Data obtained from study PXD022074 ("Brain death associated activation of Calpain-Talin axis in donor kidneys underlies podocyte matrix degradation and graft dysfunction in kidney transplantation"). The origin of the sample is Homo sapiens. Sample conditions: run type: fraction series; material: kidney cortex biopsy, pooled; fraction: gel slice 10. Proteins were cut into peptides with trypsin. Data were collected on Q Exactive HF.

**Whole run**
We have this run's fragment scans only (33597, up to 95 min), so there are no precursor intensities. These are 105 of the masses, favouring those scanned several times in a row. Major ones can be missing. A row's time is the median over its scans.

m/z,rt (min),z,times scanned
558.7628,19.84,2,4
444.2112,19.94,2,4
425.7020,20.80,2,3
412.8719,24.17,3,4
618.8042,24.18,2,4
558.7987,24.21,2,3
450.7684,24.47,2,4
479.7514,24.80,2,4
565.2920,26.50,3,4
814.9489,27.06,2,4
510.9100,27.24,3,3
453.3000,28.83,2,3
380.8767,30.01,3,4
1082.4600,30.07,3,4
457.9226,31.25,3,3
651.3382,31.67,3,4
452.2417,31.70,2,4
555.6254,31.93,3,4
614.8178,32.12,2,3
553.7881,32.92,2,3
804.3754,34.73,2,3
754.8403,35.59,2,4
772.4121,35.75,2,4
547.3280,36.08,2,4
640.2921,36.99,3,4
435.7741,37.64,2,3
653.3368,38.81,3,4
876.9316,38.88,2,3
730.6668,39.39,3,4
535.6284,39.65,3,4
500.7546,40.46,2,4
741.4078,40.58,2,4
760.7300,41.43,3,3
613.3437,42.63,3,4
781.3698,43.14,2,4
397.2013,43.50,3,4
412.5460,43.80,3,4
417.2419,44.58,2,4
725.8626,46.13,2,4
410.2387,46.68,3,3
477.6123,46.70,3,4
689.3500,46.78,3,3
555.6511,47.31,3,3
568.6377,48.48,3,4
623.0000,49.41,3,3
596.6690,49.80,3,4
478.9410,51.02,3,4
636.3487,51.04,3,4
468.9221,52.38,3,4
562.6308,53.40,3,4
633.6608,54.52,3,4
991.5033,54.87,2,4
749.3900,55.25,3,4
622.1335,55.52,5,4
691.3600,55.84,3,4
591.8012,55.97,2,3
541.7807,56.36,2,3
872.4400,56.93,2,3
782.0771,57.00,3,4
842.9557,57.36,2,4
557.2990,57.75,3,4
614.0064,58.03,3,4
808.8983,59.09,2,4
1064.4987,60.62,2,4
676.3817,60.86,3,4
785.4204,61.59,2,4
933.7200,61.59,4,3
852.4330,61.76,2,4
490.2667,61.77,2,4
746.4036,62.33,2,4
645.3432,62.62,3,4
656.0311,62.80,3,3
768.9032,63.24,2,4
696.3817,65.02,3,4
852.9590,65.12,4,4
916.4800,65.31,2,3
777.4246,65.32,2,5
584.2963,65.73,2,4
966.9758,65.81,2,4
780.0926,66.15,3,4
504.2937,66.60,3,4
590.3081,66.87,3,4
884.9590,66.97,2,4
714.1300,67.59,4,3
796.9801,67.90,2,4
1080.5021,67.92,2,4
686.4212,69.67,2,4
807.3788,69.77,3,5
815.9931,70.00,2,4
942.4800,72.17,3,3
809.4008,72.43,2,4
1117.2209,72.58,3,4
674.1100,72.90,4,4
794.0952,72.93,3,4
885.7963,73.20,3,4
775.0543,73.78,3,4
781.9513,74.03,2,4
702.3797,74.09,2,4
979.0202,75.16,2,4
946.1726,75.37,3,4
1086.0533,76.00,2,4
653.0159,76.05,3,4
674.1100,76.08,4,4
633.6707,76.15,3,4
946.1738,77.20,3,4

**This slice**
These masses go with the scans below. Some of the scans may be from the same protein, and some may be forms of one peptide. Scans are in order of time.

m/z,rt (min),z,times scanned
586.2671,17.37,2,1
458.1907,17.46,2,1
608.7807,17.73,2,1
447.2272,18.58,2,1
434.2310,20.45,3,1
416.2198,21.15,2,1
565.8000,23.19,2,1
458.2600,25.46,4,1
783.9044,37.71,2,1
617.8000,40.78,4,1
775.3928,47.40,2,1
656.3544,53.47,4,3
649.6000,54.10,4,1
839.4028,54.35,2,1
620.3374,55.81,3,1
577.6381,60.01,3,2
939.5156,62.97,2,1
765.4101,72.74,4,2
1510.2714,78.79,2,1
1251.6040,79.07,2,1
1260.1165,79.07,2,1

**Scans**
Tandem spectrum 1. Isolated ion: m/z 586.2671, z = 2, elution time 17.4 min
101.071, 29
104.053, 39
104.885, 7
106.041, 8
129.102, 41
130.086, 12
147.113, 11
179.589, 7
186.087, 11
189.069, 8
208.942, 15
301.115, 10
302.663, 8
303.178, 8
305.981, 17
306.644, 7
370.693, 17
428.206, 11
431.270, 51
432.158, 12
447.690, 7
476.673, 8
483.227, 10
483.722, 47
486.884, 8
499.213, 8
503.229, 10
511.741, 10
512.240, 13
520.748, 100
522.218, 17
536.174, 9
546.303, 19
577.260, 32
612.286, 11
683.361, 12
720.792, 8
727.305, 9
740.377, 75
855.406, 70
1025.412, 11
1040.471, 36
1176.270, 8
Assigned peaks: [(101.07, "imm. Q"), (104.05, "imm. M"), (129.10, "y1-H2O"), (130.09, "y1-NH3"), (147.11, "y1"), (186.09, "int(GQ)"), (189.07, "b2"), (301.12, "int(GQD)"), (370.69, "y7^2"), (428.21, "y8^2"), (431.27, "y4"), (432.16, "b4"), (483.23, "y9-H2O^2"), (483.72, "y9-NH3^2"), (511.74, "y10-H2O^2"), (512.24, "y10-NH3^2"), (520.75, "y10^2"), (546.30, "y5"), (577.26, "parent-H2O^2"), (683.36, "y6"), (740.38, "y7"), (855.41, "y8"), (1025.41, "b10"), (1040.47, "y10")]
Call: MGQDGHDRGAK (99%)
From: Methylmalonyl-CoA mutase, mitochondrial (MMUT, P22033)

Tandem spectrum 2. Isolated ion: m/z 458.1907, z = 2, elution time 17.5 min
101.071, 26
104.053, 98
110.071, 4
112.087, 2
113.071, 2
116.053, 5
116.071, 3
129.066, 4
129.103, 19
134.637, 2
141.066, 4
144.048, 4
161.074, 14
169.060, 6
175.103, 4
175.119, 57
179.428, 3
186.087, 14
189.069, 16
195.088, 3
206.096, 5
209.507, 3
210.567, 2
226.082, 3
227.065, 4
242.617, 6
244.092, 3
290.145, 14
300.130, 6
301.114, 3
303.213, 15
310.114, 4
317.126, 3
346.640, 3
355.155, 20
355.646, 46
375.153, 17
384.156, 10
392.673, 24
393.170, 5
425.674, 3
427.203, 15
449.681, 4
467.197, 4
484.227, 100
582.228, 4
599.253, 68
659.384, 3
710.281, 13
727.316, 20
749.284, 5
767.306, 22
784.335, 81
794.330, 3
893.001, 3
Relative to scan 1, the neutral mass is about 256.15 Da lighter. Shared peaks include that scan's b2. Moved by the same mass, divided by the ion's charge: scan 1's y4 to 175.12 (y1 here), y5 to 290.15 (y2 here), y6 to 427.20 (y3 here), y7 to 484.23 (y4 here), y7^2 to 242.62 (y4^2 here).
Assigned peaks: [(101.07, "imm. Q"), (104.05, "imm. M"), (110.07, "imm. H"), (112.09, "imm. R-NH3"), (161.07, "a2"), (175.12, "y1"), (186.09, "int(GQ)"), (189.07, "b2"), (195.09, "int(GH)"), (242.62, "y4^2"), (244.09, "int(QD)"), (290.15, "y2"), (300.13, "y5^2"), (301.11, "int(GQD)"), (310.11, "int(DGH)"), (317.13, "b3"), (355.16, "y6-H2O^2"), (355.65, "y6-NH3^2"), (384.16, "y7-NH3^2"), (392.67, "y7^2"), (427.20, "y3"), (449.68, "parent-NH3^2"), (467.20, "y4-NH3"), (484.23, "y4"), (582.23, "y5-NH3"), (599.25, "y5"), (710.28, "y6-NH3"), (727.32, "y6"), (767.31, "y7-NH3"), (784.34, "y7")]
Call: MGQDGHDR (99%)
From: Methylmalonyl-CoA mutase, mitochondrial (MMUT, P22033)

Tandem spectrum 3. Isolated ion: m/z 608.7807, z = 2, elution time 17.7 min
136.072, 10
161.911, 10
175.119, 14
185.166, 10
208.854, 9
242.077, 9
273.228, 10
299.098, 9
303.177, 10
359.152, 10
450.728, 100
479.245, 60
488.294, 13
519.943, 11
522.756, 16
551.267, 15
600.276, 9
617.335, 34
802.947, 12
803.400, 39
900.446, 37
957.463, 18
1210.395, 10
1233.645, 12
Assigned peaks: [(175.12, "y1"), (242.08, "b3-H2O"), (299.10, "b4-H2O"), (303.18, "y2"), (450.73, "y8^2"), (479.25, "y9^2"), (488.29, "y4"), (522.76, "y10^2"), (551.27, "y11^2"), (617.34, "y5"), (803.40, "y7"), (900.45, "y8")]
Call: DGSGPGEEGKQR (99%)
From: Exocyst complex component 8 (EXOC8, Q8IYI6)

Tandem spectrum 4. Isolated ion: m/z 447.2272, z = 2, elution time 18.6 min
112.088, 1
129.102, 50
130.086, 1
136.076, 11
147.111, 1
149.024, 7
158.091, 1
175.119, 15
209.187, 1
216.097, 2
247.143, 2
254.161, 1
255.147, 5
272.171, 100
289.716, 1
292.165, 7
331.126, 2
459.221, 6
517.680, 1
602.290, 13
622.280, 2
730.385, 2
Assigned peaks: [(112.09, "imm. R-NH3"), (136.08, "imm. Y"), (158.09, "y1-NH3"), (175.12, "y1"), (216.10, "int(SQ)"), (254.16, "y2-H2O"), (255.15, "y2-NH3"), (272.17, "y2"), (292.17, "b2"), (331.13, "int(SQD)"), (459.22, "int(KSQD)"), (602.29, "y5"), (622.28, "b5"), (730.39, "y6")]
Call: YKSQDPR (98%)
From: Transketolase (TKT, P29401)

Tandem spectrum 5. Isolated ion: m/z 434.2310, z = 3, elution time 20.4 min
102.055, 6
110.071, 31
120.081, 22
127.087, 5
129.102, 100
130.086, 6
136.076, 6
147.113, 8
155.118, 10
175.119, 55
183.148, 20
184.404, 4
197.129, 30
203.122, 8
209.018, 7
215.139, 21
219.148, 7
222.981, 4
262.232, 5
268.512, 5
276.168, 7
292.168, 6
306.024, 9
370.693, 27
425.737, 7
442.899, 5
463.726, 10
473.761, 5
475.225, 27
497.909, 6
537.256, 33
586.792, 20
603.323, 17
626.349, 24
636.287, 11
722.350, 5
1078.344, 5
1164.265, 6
Assigned peaks: [(102.06, "imm. E"), (110.07, "imm. H"), (120.08, "imm. F"), (175.12, "y1"), (370.69, "y6^2"), (463.73, "y8^2"), (475.23, "y4"), (537.26, "y9^2"), (586.79, "y10^2"), (603.32, "y5")]
Call: KVFGEHKANDR (99%)
From: Methylmalonyl-CoA mutase, mitochondrial (MMUT, P22033)

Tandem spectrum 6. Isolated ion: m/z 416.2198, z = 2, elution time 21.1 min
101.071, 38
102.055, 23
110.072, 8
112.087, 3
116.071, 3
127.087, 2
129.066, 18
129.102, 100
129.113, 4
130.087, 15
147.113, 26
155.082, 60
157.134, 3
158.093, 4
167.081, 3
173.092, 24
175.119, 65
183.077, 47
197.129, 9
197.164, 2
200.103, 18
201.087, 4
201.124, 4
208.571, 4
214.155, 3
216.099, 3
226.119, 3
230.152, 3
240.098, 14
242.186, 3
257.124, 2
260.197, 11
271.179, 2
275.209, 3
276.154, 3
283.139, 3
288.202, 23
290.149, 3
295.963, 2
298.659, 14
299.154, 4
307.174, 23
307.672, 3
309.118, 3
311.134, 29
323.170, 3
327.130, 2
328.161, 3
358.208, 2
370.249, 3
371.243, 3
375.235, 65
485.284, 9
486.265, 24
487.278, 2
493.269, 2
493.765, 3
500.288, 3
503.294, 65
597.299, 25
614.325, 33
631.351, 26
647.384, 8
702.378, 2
Assigned peaks: [(101.07, "imm. Q"), (102.06, "a1"), (112.09, "imm. R-NH3"), (129.11, "imm. R"), (158.09, "y1-NH3"), (173.09, "a2"), (175.12, "y1"), (183.08, "b2-H2O"), (200.10, "int(AQ)"), (201.09, "b2"), (201.12, "int(SL)"), (216.10, "int(QS)"), (257.12, "int(QQ)"), (271.18, "y2-NH3"), (288.20, "y2"), (307.17, "y5-H2O^2"), (311.13, "b3-H2O"), (328.16, "int(AQQ)"), (358.21, "y3-NH3"), (375.24, "y3"), (485.28, "y4-H2O"), (486.27, "y4-NH3"), (503.29, "y4"), (614.33, "y5-NH3"), (631.35, "y5")]
Call: EAQQSLR (95%)
From: Threonine--tRNA ligase, mitochondrial (TARS2, Q9BW92)

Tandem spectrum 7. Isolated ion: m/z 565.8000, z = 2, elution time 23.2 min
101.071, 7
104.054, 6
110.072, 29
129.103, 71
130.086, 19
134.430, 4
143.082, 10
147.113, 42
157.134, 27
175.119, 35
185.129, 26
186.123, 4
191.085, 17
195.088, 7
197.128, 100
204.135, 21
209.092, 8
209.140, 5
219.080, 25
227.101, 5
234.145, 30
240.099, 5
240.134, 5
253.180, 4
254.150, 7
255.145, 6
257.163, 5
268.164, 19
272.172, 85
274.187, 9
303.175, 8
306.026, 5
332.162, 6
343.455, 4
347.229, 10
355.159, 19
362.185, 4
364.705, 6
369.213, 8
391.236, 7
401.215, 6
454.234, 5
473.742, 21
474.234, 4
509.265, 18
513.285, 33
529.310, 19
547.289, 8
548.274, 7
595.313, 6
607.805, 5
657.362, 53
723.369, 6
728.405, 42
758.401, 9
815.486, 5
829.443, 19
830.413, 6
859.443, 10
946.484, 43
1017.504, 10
Assigned peaks: [(101.07, "imm. Q"), (104.05, "imm. M"), (157.13, "a2"), (175.12, "y1"), (185.13, "b2"), (191.09, "int(SM-CO)"), (209.09, "int(EP-H2O)"), (219.08, "int(SM)"), (227.10, "int(EP)"), (254.15, "b3-H2O"), (255.15, "y2-NH3"), (257.16, "int(QK)"), (272.17, "y2"), (364.71, "y6^2"), (401.22, "y3"), (473.74, "y8^2"), (474.23, "b5"), (509.27, "y9^2"), (529.31, "y4"), (657.36, "y5"), (728.41, "y6"), (859.44, "b8"), (946.48, "y8"), (1017.50, "y9")]
Call: LASMAQKEPR (90%)
From: Threonine--tRNA ligase, mitochondrial (TARS2, Q9BW92)

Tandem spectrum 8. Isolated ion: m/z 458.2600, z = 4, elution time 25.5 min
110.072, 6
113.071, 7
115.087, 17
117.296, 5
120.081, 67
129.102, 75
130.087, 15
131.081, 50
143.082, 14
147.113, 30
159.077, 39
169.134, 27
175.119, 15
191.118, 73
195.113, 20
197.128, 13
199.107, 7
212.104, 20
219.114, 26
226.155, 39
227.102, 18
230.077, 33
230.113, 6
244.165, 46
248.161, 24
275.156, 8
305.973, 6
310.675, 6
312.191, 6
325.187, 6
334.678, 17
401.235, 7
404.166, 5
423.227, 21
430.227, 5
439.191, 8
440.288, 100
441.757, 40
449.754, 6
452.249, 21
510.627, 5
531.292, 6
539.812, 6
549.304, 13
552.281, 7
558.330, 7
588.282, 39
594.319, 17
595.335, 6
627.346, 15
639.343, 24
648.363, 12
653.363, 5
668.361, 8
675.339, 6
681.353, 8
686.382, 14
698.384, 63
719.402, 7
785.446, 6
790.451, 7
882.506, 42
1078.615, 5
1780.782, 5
Assigned peaks: [(129.10, "y1-H2O"), (130.09, "y1-NH3"), (131.08, "a2"), (147.11, "y1"), (159.08, "b2"), (212.10, "b3-H2O"), (226.16, "y2-H2O"), (230.11, "b3"), (244.17, "y2"), (325.19, "int(PVQ)"), (430.23, "y4"), (441.76, "y8^2"), (452.25, "int(PKPE)"), (510.63, "y14^3"), (539.81, "y10^2"), (549.30, "int(PKPEP)"), (558.33, "y5"), (595.34, "y11-H2O^2"), (639.34, "int(PVQKGE)"), (668.36, "y6-H2O"), (686.38, "y6"), (785.45, "y7"), (882.51, "y8"), (1078.62, "y10")]
Call: ASAAPKPEPVPVQKGEPK (99%)
From: PDZ and LIM domain protein 5 (PDLIM5, Q96HC4)

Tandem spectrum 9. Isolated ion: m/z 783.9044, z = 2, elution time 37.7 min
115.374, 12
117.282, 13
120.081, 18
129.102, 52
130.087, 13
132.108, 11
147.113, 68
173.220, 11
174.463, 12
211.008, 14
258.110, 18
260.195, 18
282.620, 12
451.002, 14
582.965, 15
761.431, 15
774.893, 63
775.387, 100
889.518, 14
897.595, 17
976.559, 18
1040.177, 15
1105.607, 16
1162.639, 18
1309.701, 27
Assigned peaks: [(120.08, "imm. F"), (129.10, "y1-H2O"), (130.09, "y1-NH3"), (147.11, "y1"), (258.11, "b2"), (260.20, "y2"), (761.43, "y7"), (774.89, "parent-H2O^2"), (775.39, "parent-NH3^2"), (889.52, "y8"), (976.56, "y9"), (1105.61, "y10"), (1162.64, "y11"), (1309.70, "y12")]
Call: QEFGESKEITSAIK (99%)
From: Methylmalonyl-CoA mutase, mitochondrial (MMUT, P22033)

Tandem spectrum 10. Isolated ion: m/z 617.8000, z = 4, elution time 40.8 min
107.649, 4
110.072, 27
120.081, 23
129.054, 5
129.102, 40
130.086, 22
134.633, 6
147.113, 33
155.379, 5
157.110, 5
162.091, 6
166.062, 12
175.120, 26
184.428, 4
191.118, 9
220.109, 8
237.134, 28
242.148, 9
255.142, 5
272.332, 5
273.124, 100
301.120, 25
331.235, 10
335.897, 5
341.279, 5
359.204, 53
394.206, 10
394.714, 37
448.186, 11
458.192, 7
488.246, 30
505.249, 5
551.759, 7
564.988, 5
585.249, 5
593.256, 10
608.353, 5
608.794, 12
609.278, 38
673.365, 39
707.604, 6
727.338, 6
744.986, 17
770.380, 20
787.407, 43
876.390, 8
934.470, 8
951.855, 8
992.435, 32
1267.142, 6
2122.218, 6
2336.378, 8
Assigned peaks: none
Call: unknown

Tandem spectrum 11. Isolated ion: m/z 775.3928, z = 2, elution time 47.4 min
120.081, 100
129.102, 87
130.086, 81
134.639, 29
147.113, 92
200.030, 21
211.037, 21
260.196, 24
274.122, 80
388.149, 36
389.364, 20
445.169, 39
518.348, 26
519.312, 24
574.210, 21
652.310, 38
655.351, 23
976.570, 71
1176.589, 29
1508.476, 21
Compared with scan 9, this peptide measures about 17.02 Da lighter. Recurring here: that scan's y1, y2 and y9.
Assigned peaks: [(120.08, "imm. F"), (129.10, "y1-H2O"), (130.09, "y1-NH3"), (147.11, "y1"), (260.20, "y2"), (388.15, "b3"), (445.17, "b4"), (519.31, "y5"), (574.21, "b5"), (655.35, "y12^2"), (976.57, "y9")]
Call: [Gln->pyro-Glu]-QEFGESKEITSAIK (99%)
From: Methylmalonyl-CoA mutase, mitochondrial (MMUT, P22033)

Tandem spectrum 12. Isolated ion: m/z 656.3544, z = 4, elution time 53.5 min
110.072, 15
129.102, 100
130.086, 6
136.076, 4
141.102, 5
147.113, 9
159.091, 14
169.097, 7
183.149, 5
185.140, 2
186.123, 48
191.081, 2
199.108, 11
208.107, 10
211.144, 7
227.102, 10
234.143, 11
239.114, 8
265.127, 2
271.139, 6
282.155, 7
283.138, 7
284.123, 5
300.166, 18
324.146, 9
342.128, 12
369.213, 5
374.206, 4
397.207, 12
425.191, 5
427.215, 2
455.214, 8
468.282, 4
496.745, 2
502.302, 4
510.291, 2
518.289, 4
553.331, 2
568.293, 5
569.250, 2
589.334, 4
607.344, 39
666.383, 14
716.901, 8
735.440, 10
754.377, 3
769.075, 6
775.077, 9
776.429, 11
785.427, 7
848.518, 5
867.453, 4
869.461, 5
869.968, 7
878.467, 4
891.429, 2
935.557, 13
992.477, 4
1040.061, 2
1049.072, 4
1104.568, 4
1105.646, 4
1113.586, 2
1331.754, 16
Assigned peaks: [(110.07, "imm. H"), (129.10, "y1-H2O"), (130.09, "y1-NH3"), (136.08, "imm. Y"), (147.11, "y1"), (159.09, "imm. W"), (169.10, "b2-NH3"), (183.15, "int(PL-CO)"), (186.12, "b2"), (199.11, "y3^2"), (211.14, "int(PL)"), (227.10, "int(PE)"), (234.14, "y2"), (239.11, "int(HT)"), (282.16, "b3-H2O"), (283.14, "b3-NH3"), (284.12, "int(PEG)"), (300.17, "b3"), (324.15, "int(WH)"), (342.13, "int(PED)"), (374.21, "int(PLY)"), (397.21, "y3"), (425.19, "int(WHT)"), (455.21, "int(PEDL)"), (468.28, "y8^2"), (502.30, "int(KPLY)"), (510.29, "y4"), (553.33, "y10^2"), (568.29, "int(PEDLI)"), (589.33, "y5-H2O"), (607.34, "y5"), (666.38, "y12^2"), (716.90, "y13^2"), (735.44, "y6"), (754.38, "b7"), (775.08, "y20^3"), (776.43, "y14-H2O^2"), (785.43, "y14^2"), (848.52, "y7"), (867.45, "b8"), (869.46, "y15-H2O^2"), (869.97, "y15-NH3^2"), (878.47, "y15^2"), (935.56, "y8"), (1040.06, "y18-H2O^2"), (1049.07, "y18^2"), (1104.57, "y19-H2O^2"), (1105.65, "y10"), (1113.59, "b20^2"), (1331.75, "y12")]
Call: GKNPEDLIWHTPEGISIKPLYSK (99%)
From: Methylmalonyl-CoA mutase, mitochondrial (MMUT, P22033)

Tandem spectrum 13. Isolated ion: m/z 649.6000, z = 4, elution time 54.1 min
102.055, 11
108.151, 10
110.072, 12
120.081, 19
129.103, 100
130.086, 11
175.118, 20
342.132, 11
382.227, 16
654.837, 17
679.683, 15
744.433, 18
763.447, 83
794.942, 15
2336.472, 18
Assigned peaks: [(102.06, "imm. E"), (110.07, "imm. H"), (175.12, "y1"), (342.13, "int(PED)"), (382.23, "y6^2"), (744.43, "y13^2"), (763.45, "y6")]
Call: NPEDLIWHTPEGISIKPLYSKR via the M+2 peak (35%); else N[Deamidated]PEDLIWHTPEGISIKPLYSKR via the M+1 peak (25%); else anything else (40%)
Either deamidation, or the instrument picked a heavier isotope.
From: Methylmalonyl-CoA mutase, mitochondrial (MMUT, P22033), if the peptide is right

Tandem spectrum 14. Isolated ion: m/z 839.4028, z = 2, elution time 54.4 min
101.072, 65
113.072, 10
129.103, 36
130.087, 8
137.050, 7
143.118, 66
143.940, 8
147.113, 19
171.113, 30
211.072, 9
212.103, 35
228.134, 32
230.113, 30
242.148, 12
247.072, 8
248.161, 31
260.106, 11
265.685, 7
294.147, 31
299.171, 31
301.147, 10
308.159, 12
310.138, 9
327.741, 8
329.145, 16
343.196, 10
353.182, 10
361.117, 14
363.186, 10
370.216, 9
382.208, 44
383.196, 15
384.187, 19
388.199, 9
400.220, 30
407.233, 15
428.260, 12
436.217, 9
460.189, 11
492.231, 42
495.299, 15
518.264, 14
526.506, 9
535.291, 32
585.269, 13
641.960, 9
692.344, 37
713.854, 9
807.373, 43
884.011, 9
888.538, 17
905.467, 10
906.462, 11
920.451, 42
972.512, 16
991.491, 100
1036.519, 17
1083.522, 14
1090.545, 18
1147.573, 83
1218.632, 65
Assigned peaks: [(129.10, "y1-H2O"), (130.09, "y1-NH3"), (147.11, "y1"), (228.13, "int(AGV)"), (248.16, "y2"), (260.11, "int(GMA)"), (299.17, "int(AGVA)"), (329.15, "b4"), (363.19, "y3"), (460.19, "b5"), (492.23, "y4"), (692.34, "y6"), (807.37, "y7"), (920.45, "y8"), (991.49, "y9"), (1090.55, "y10"), (1147.57, "y11"), (1218.63, "y12")]
Call: GDVGMAGVAIDTVEDTK (99%)
From: Methylmalonyl-CoA mutase, mitochondrial (MMUT, P22033)

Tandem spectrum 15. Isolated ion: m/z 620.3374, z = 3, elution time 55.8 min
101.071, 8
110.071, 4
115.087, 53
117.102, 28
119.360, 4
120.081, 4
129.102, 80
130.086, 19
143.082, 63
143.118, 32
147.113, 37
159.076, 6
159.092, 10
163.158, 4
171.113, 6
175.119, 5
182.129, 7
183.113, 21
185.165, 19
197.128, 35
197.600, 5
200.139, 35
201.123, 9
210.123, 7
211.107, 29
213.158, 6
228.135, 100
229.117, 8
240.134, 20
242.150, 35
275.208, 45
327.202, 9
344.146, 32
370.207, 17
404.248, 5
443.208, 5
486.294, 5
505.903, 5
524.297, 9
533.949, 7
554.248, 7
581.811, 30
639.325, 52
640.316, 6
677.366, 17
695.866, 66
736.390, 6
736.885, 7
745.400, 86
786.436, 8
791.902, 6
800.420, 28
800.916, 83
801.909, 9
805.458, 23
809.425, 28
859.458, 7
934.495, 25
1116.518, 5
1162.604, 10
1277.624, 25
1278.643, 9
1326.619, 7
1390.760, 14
Assigned peaks: [(101.07, "imm. Q"), (115.09, "a2"), (129.10, "y1-H2O"), (130.09, "y1-NH3"), (143.08, "b2"), (143.12, "int(AV-CO)"), (147.11, "y1"), (171.11, "int(AV)"), (185.17, "int(VL-CO)"), (200.14, "int(VQ-CO)"), (201.12, "int(LD-CO)"), (213.16, "int(VL)"), (228.14, "int(VQ)"), (229.12, "int(LD)"), (242.15, "b3"), (275.21, "y2"), (327.20, "int(VQV)"), (344.15, "int(LDD)"), (370.21, "b4"), (404.25, "y3"), (524.30, "y8^2"), (581.81, "y9^2"), (639.33, "y10^2"), (677.37, "y5"), (695.87, "y11^2"), (736.39, "y12-H2O^2"), (736.89, "y12-NH3^2"), (745.40, "y12^2"), (800.42, "y13-H2O^2"), (800.92, "y13-NH3^2"), (805.46, "y6"), (809.43, "y13^2"), (934.50, "y7"), (1162.60, "y9")]
Call: AAVQVLDDIEKC[Carbamidomethyl]LEKK (99%)
From: Methylmalonyl-CoA mutase, mitochondrial (MMUT, P22033)

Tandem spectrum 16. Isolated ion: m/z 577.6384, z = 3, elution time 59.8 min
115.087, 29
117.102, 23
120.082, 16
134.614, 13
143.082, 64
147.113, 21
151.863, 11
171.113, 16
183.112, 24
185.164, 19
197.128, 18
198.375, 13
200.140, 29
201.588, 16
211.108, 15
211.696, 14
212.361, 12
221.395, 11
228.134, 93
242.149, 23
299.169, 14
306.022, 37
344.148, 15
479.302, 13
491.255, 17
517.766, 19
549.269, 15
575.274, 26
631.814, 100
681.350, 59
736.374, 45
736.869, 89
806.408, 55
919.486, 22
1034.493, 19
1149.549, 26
Compared with scan 15, this peptide measures about 128.10 Da lighter. The peaks in common include scan 15's b2, b3 and y1. Moved by the same mass, divided by the ion's charge: that scan's y5 to 549.27 (y4 here), y7 to 806.41 (y6 here), y9^2 to 517.77 (y8^2 here), y10^2 to 575.27 (y9^2 here), y11^2 to 631.81 (y10^2 here).
Assigned peaks: [(115.09, "a2"), (143.08, "b2"), (147.11, "y1"), (171.11, "int(AV)"), (200.14, "int(VQ-CO)"), (228.13, "int(VQ)"), (242.15, "b3"), (299.17, "int(AVQ)"), (517.77, "y8^2"), (549.27, "y4"), (575.27, "y9^2"), (631.81, "y10^2"), (681.35, "y11^2"), (736.37, "y12-H2O^2"), (736.87, "y12-NH3^2"), (806.41, "y6"), (919.49, "y7"), (1149.55, "y9")]
Call: AAVQVLDDIEKC[Carbamidomethyl]LEK (99%)
From: Methylmalonyl-CoA mutase, mitochondrial (MMUT, P22033)

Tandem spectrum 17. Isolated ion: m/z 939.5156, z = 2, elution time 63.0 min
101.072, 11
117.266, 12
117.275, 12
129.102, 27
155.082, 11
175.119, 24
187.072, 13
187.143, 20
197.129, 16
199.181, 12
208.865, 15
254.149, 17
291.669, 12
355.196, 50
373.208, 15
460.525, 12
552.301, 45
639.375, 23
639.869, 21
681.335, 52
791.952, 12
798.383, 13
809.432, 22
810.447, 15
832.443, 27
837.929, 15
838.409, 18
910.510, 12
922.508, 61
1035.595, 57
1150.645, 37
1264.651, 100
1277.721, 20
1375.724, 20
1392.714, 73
Assigned peaks: [(101.07, "imm. Q"), (175.12, "y1"), (187.14, "a2"), (197.13, "b2-H2O"), (254.15, "b3-H2O"), (355.20, "b4-H2O"), (373.21, "b4"), (552.30, "y4"), (681.34, "y5"), (809.43, "y6"), (832.44, "y14^2"), (922.51, "y7"), (1035.60, "y8"), (1150.65, "y9"), (1264.65, "y10"), (1375.72, "y11-NH3"), (1392.71, "y11")]
Call: LTGTIQNDILKEFMVR (99%)
From: Methylmalonyl-CoA mutase, mitochondrial (MMUT, P22033)

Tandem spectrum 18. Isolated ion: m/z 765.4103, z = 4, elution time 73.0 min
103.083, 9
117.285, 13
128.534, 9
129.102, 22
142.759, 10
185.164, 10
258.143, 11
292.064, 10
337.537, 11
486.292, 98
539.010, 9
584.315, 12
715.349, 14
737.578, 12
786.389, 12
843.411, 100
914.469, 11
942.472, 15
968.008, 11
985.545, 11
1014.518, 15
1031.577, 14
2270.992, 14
Assigned peaks: [(129.10, "y1-H2O"), (258.14, "y2-H2O"), (486.29, "y4"), (584.32, "b6"), (715.35, "b7"), (786.39, "b8"), (843.41, "b9"), (942.47, "b10"), (1014.52, "b20^2"), (1031.58, "y9")]
Call: VRGDVGMAGVAIDTVEDTKILFDGIPLEK (90%)
From: Methylmalonyl-CoA mutase, mitochondrial (MMUT, P22033)

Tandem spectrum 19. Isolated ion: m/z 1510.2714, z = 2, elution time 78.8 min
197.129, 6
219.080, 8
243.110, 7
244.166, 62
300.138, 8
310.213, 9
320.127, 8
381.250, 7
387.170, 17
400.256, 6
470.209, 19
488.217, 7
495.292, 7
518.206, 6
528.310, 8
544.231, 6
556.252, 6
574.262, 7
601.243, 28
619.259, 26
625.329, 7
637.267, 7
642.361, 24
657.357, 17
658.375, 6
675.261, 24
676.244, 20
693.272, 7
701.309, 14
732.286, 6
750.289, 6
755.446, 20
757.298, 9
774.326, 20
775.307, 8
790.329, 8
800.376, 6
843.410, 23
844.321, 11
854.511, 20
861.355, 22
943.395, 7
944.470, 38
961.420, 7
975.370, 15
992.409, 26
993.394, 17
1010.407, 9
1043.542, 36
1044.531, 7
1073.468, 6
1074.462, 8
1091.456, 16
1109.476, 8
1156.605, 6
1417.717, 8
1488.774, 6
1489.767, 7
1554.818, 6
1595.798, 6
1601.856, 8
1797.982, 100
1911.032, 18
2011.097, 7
Assigned peaks: [(197.13, "int(PV)"), (219.08, "b2"), (243.11, "int(NGA)"), (244.17, "y2"), (300.14, "b3-H2O"), (310.21, "int(VIP)"), (320.13, "int(SMT)"), (381.25, "int(AVIP)"), (387.17, "b4-H2O"), (400.26, "y4"), (495.29, "int(PVLAN)"), (518.21, "b5-H2O"), (528.31, "y5"), (619.26, "b6-H2O"), (637.27, "b6"), (642.36, "int(PVLANF)"), (657.36, "y6"), (750.29, "b7-H2O"), (843.41, "y8"), (944.47, "y9"), (992.41, "b10-H2O"), (993.39, "b10-NH3"), (1010.41, "b10"), (1043.54, "y10"), (1091.46, "b11-H2O"), (1109.48, "b11"), (1156.61, "y11"), (1417.72, "y13"), (1488.77, "y14"), (1489.77, "y14 13C"), (1601.86, "y15"), (1797.98, "y17"), (1911.03, "y18")]
Call: MSVSMTMNGAVIPVLANFIVTGEEQGVPK (99%)
From: Methylmalonyl-CoA mutase, mitochondrial (MMUT, P22033)

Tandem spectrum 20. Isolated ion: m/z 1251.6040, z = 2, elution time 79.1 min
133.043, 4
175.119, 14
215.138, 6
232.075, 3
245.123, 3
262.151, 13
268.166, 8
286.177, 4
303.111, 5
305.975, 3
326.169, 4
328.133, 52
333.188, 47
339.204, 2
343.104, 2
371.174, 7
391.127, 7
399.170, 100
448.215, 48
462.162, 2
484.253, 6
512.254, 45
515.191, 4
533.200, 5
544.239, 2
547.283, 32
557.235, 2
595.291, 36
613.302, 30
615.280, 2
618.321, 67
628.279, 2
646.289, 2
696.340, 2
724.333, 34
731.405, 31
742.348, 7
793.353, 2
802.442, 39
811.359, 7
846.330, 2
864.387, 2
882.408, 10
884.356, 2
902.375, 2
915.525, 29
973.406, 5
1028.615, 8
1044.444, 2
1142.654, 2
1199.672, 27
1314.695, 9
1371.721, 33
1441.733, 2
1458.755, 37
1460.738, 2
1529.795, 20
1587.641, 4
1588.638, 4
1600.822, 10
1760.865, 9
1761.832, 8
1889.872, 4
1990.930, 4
Assigned peaks: [(133.04, "imm. C(cam)"), (175.12, "y1"), (215.14, "int(LT)"), (232.08, "int(C[Carbamidomethyl]A)"), (245.12, "y2-NH3"), (262.15, "y2"), (268.17, "int(ALT-H2O)"), (286.18, "int(ALT)"), (303.11, "int(C[Carbamidomethyl]AA)"), (328.13, "b3"), (333.19, "y3"), (371.17, "a4"), (391.13, "int(TEC[Carbamidomethyl])"), (399.17, "b4"), (448.22, "y4"), (462.16, "int(TEC[Carbamidomethyl]A)"), (512.25, "b5"), (547.28, "y5"), (595.29, "b6-H2O"), (613.30, "b6"), (618.32, "y6"), (724.33, "b7-H2O"), (731.41, "y7"), (742.35, "b7"), (802.44, "y8"), (884.36, "b8-H2O"), (902.38, "b8"), (915.53, "y9"), (973.41, "b9"), (1028.62, "y10"), (1044.44, "b10"), (1142.65, "y11"), (1199.67, "y12"), (1314.70, "y13"), (1371.72, "y14"), (1441.73, "y15-NH3"), (1458.76, "y15"), (1529.80, "y16"), (1600.82, "y17"), (1760.87, "y18")]
Call: C[Pyro-carbamidomethyl]LAALTEC[Carbamidomethyl]AASGDGNILALAVDASR (70%); else anything else (30%)
From: Methylmalonyl-CoA mutase, mitochondrial (MMUT, P22033), if the peptide is right

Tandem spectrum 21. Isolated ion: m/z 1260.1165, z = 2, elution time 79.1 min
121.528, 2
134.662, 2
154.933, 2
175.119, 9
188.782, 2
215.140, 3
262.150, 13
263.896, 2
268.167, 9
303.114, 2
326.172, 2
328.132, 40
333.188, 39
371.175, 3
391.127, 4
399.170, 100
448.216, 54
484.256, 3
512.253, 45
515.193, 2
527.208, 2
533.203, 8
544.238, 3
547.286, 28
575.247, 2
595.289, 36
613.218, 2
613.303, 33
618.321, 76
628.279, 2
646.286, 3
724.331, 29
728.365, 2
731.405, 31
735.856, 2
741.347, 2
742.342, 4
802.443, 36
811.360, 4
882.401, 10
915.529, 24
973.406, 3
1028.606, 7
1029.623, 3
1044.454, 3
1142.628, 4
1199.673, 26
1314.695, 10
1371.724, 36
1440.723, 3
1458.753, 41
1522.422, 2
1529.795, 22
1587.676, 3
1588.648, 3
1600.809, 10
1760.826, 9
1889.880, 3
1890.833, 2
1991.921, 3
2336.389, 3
Assigned peaks: [(175.12, "y1"), (215.14, "int(LT)"), (262.15, "y2"), (303.11, "int(C[Carbamidomethyl]AA)"), (333.19, "y3"), (391.13, "int(TEC[Carbamidomethyl])"), (448.22, "y4"), (547.29, "y5"), (618.32, "y6"), (731.41, "y7"), (802.44, "y8"), (915.53, "y9"), (1028.61, "y10"), (1199.67, "y12"), (1314.70, "y13"), (1371.72, "y14"), (1440.72, "y15-H2O"), (1458.75, "y15"), (1529.80, "y16"), (1587.68, "b16-NH3"), (1600.81, "y17"), (1889.88, "y19")]
Call: C[Carbamidomethyl]LAALTEC[Carbamidomethyl]AASGDGNILALAVDASR (99%)
From: Methylmalonyl-CoA mutase, mitochondrial (MMUT, P22033)

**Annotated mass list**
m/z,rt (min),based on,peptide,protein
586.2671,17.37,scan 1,MGQDGHDRGAK,MMUT
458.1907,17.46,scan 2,MGQDGHDR,MMUT
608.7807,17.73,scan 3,DGSGPGEEGKQR,EXOC8
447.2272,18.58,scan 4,YKSQDPR,TKT
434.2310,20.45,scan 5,KVFGEHKANDR,MMUT
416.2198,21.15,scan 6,EAQQSLR,TARS2
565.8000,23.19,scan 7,LASMAQKEPR,TARS2
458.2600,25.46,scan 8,ASAAPKPEPVPVQKGEPK,PDLIM5
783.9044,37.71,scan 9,QEFGESKEITSAIK,MMUT
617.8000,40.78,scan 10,unknown,-
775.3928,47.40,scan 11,[Gln->pyro-Glu]-QEFGESKEITSAIK,MMUT
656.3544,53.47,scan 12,GKNPEDLIWHTPEGISIKPLYSK,MMUT
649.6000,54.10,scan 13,NPEDLIWHTPEGISIKPLYSKR via the M+2 peak (only a guess),"MMUT, if the peptide is right"
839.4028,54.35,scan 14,GDVGMAGVAIDTVEDTK,MMUT
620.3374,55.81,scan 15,AAVQVLDDIEKC[Carbamidomethyl]LEKK,MMUT
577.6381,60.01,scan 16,AAVQVLDDIEKC[Carbamidomethyl]LEK,MMUT
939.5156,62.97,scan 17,LTGTIQNDILKEFMVR,MMUT
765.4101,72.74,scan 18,VRGDVGMAGVAIDTVEDTKILFDGIPLEK,MMUT
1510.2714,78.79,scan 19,MSVSMTMNGAVIPVLANFIVTGEEQGVPK,MMUT
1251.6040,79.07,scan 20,C[Pyro-carbamidomethyl]LAALTEC[Carbamidomethyl]AASGDGNILALAVDASR (uncertain),"MMUT, if the peptide is right"
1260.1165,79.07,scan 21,C[Carbamidomethyl]LAALTEC[Carbamidomethyl]AASGDGNILALAVDASR,MMUT

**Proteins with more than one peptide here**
- Scans 1, 2, 5, 9, 11, 12, 14, 15, 16, 17, 18, 19 and 21: 12 peptides of Methylmalonyl-CoA mutase, mitochondrial (MMUT, P22033). These scans cover residues 53-75, 153-210, 213-228, 533-557, 571-581, 589-602, 622-632 and 731-746 of its 750 residues. Scans 13 and 20 may belong here too.
- Scans 6 and 7: 2 peptides of Threonine--tRNA ligase, mitochondrial (TARS2, Q9BW92). These scans cover residues 50-59 and 631-637 of its 718 residues.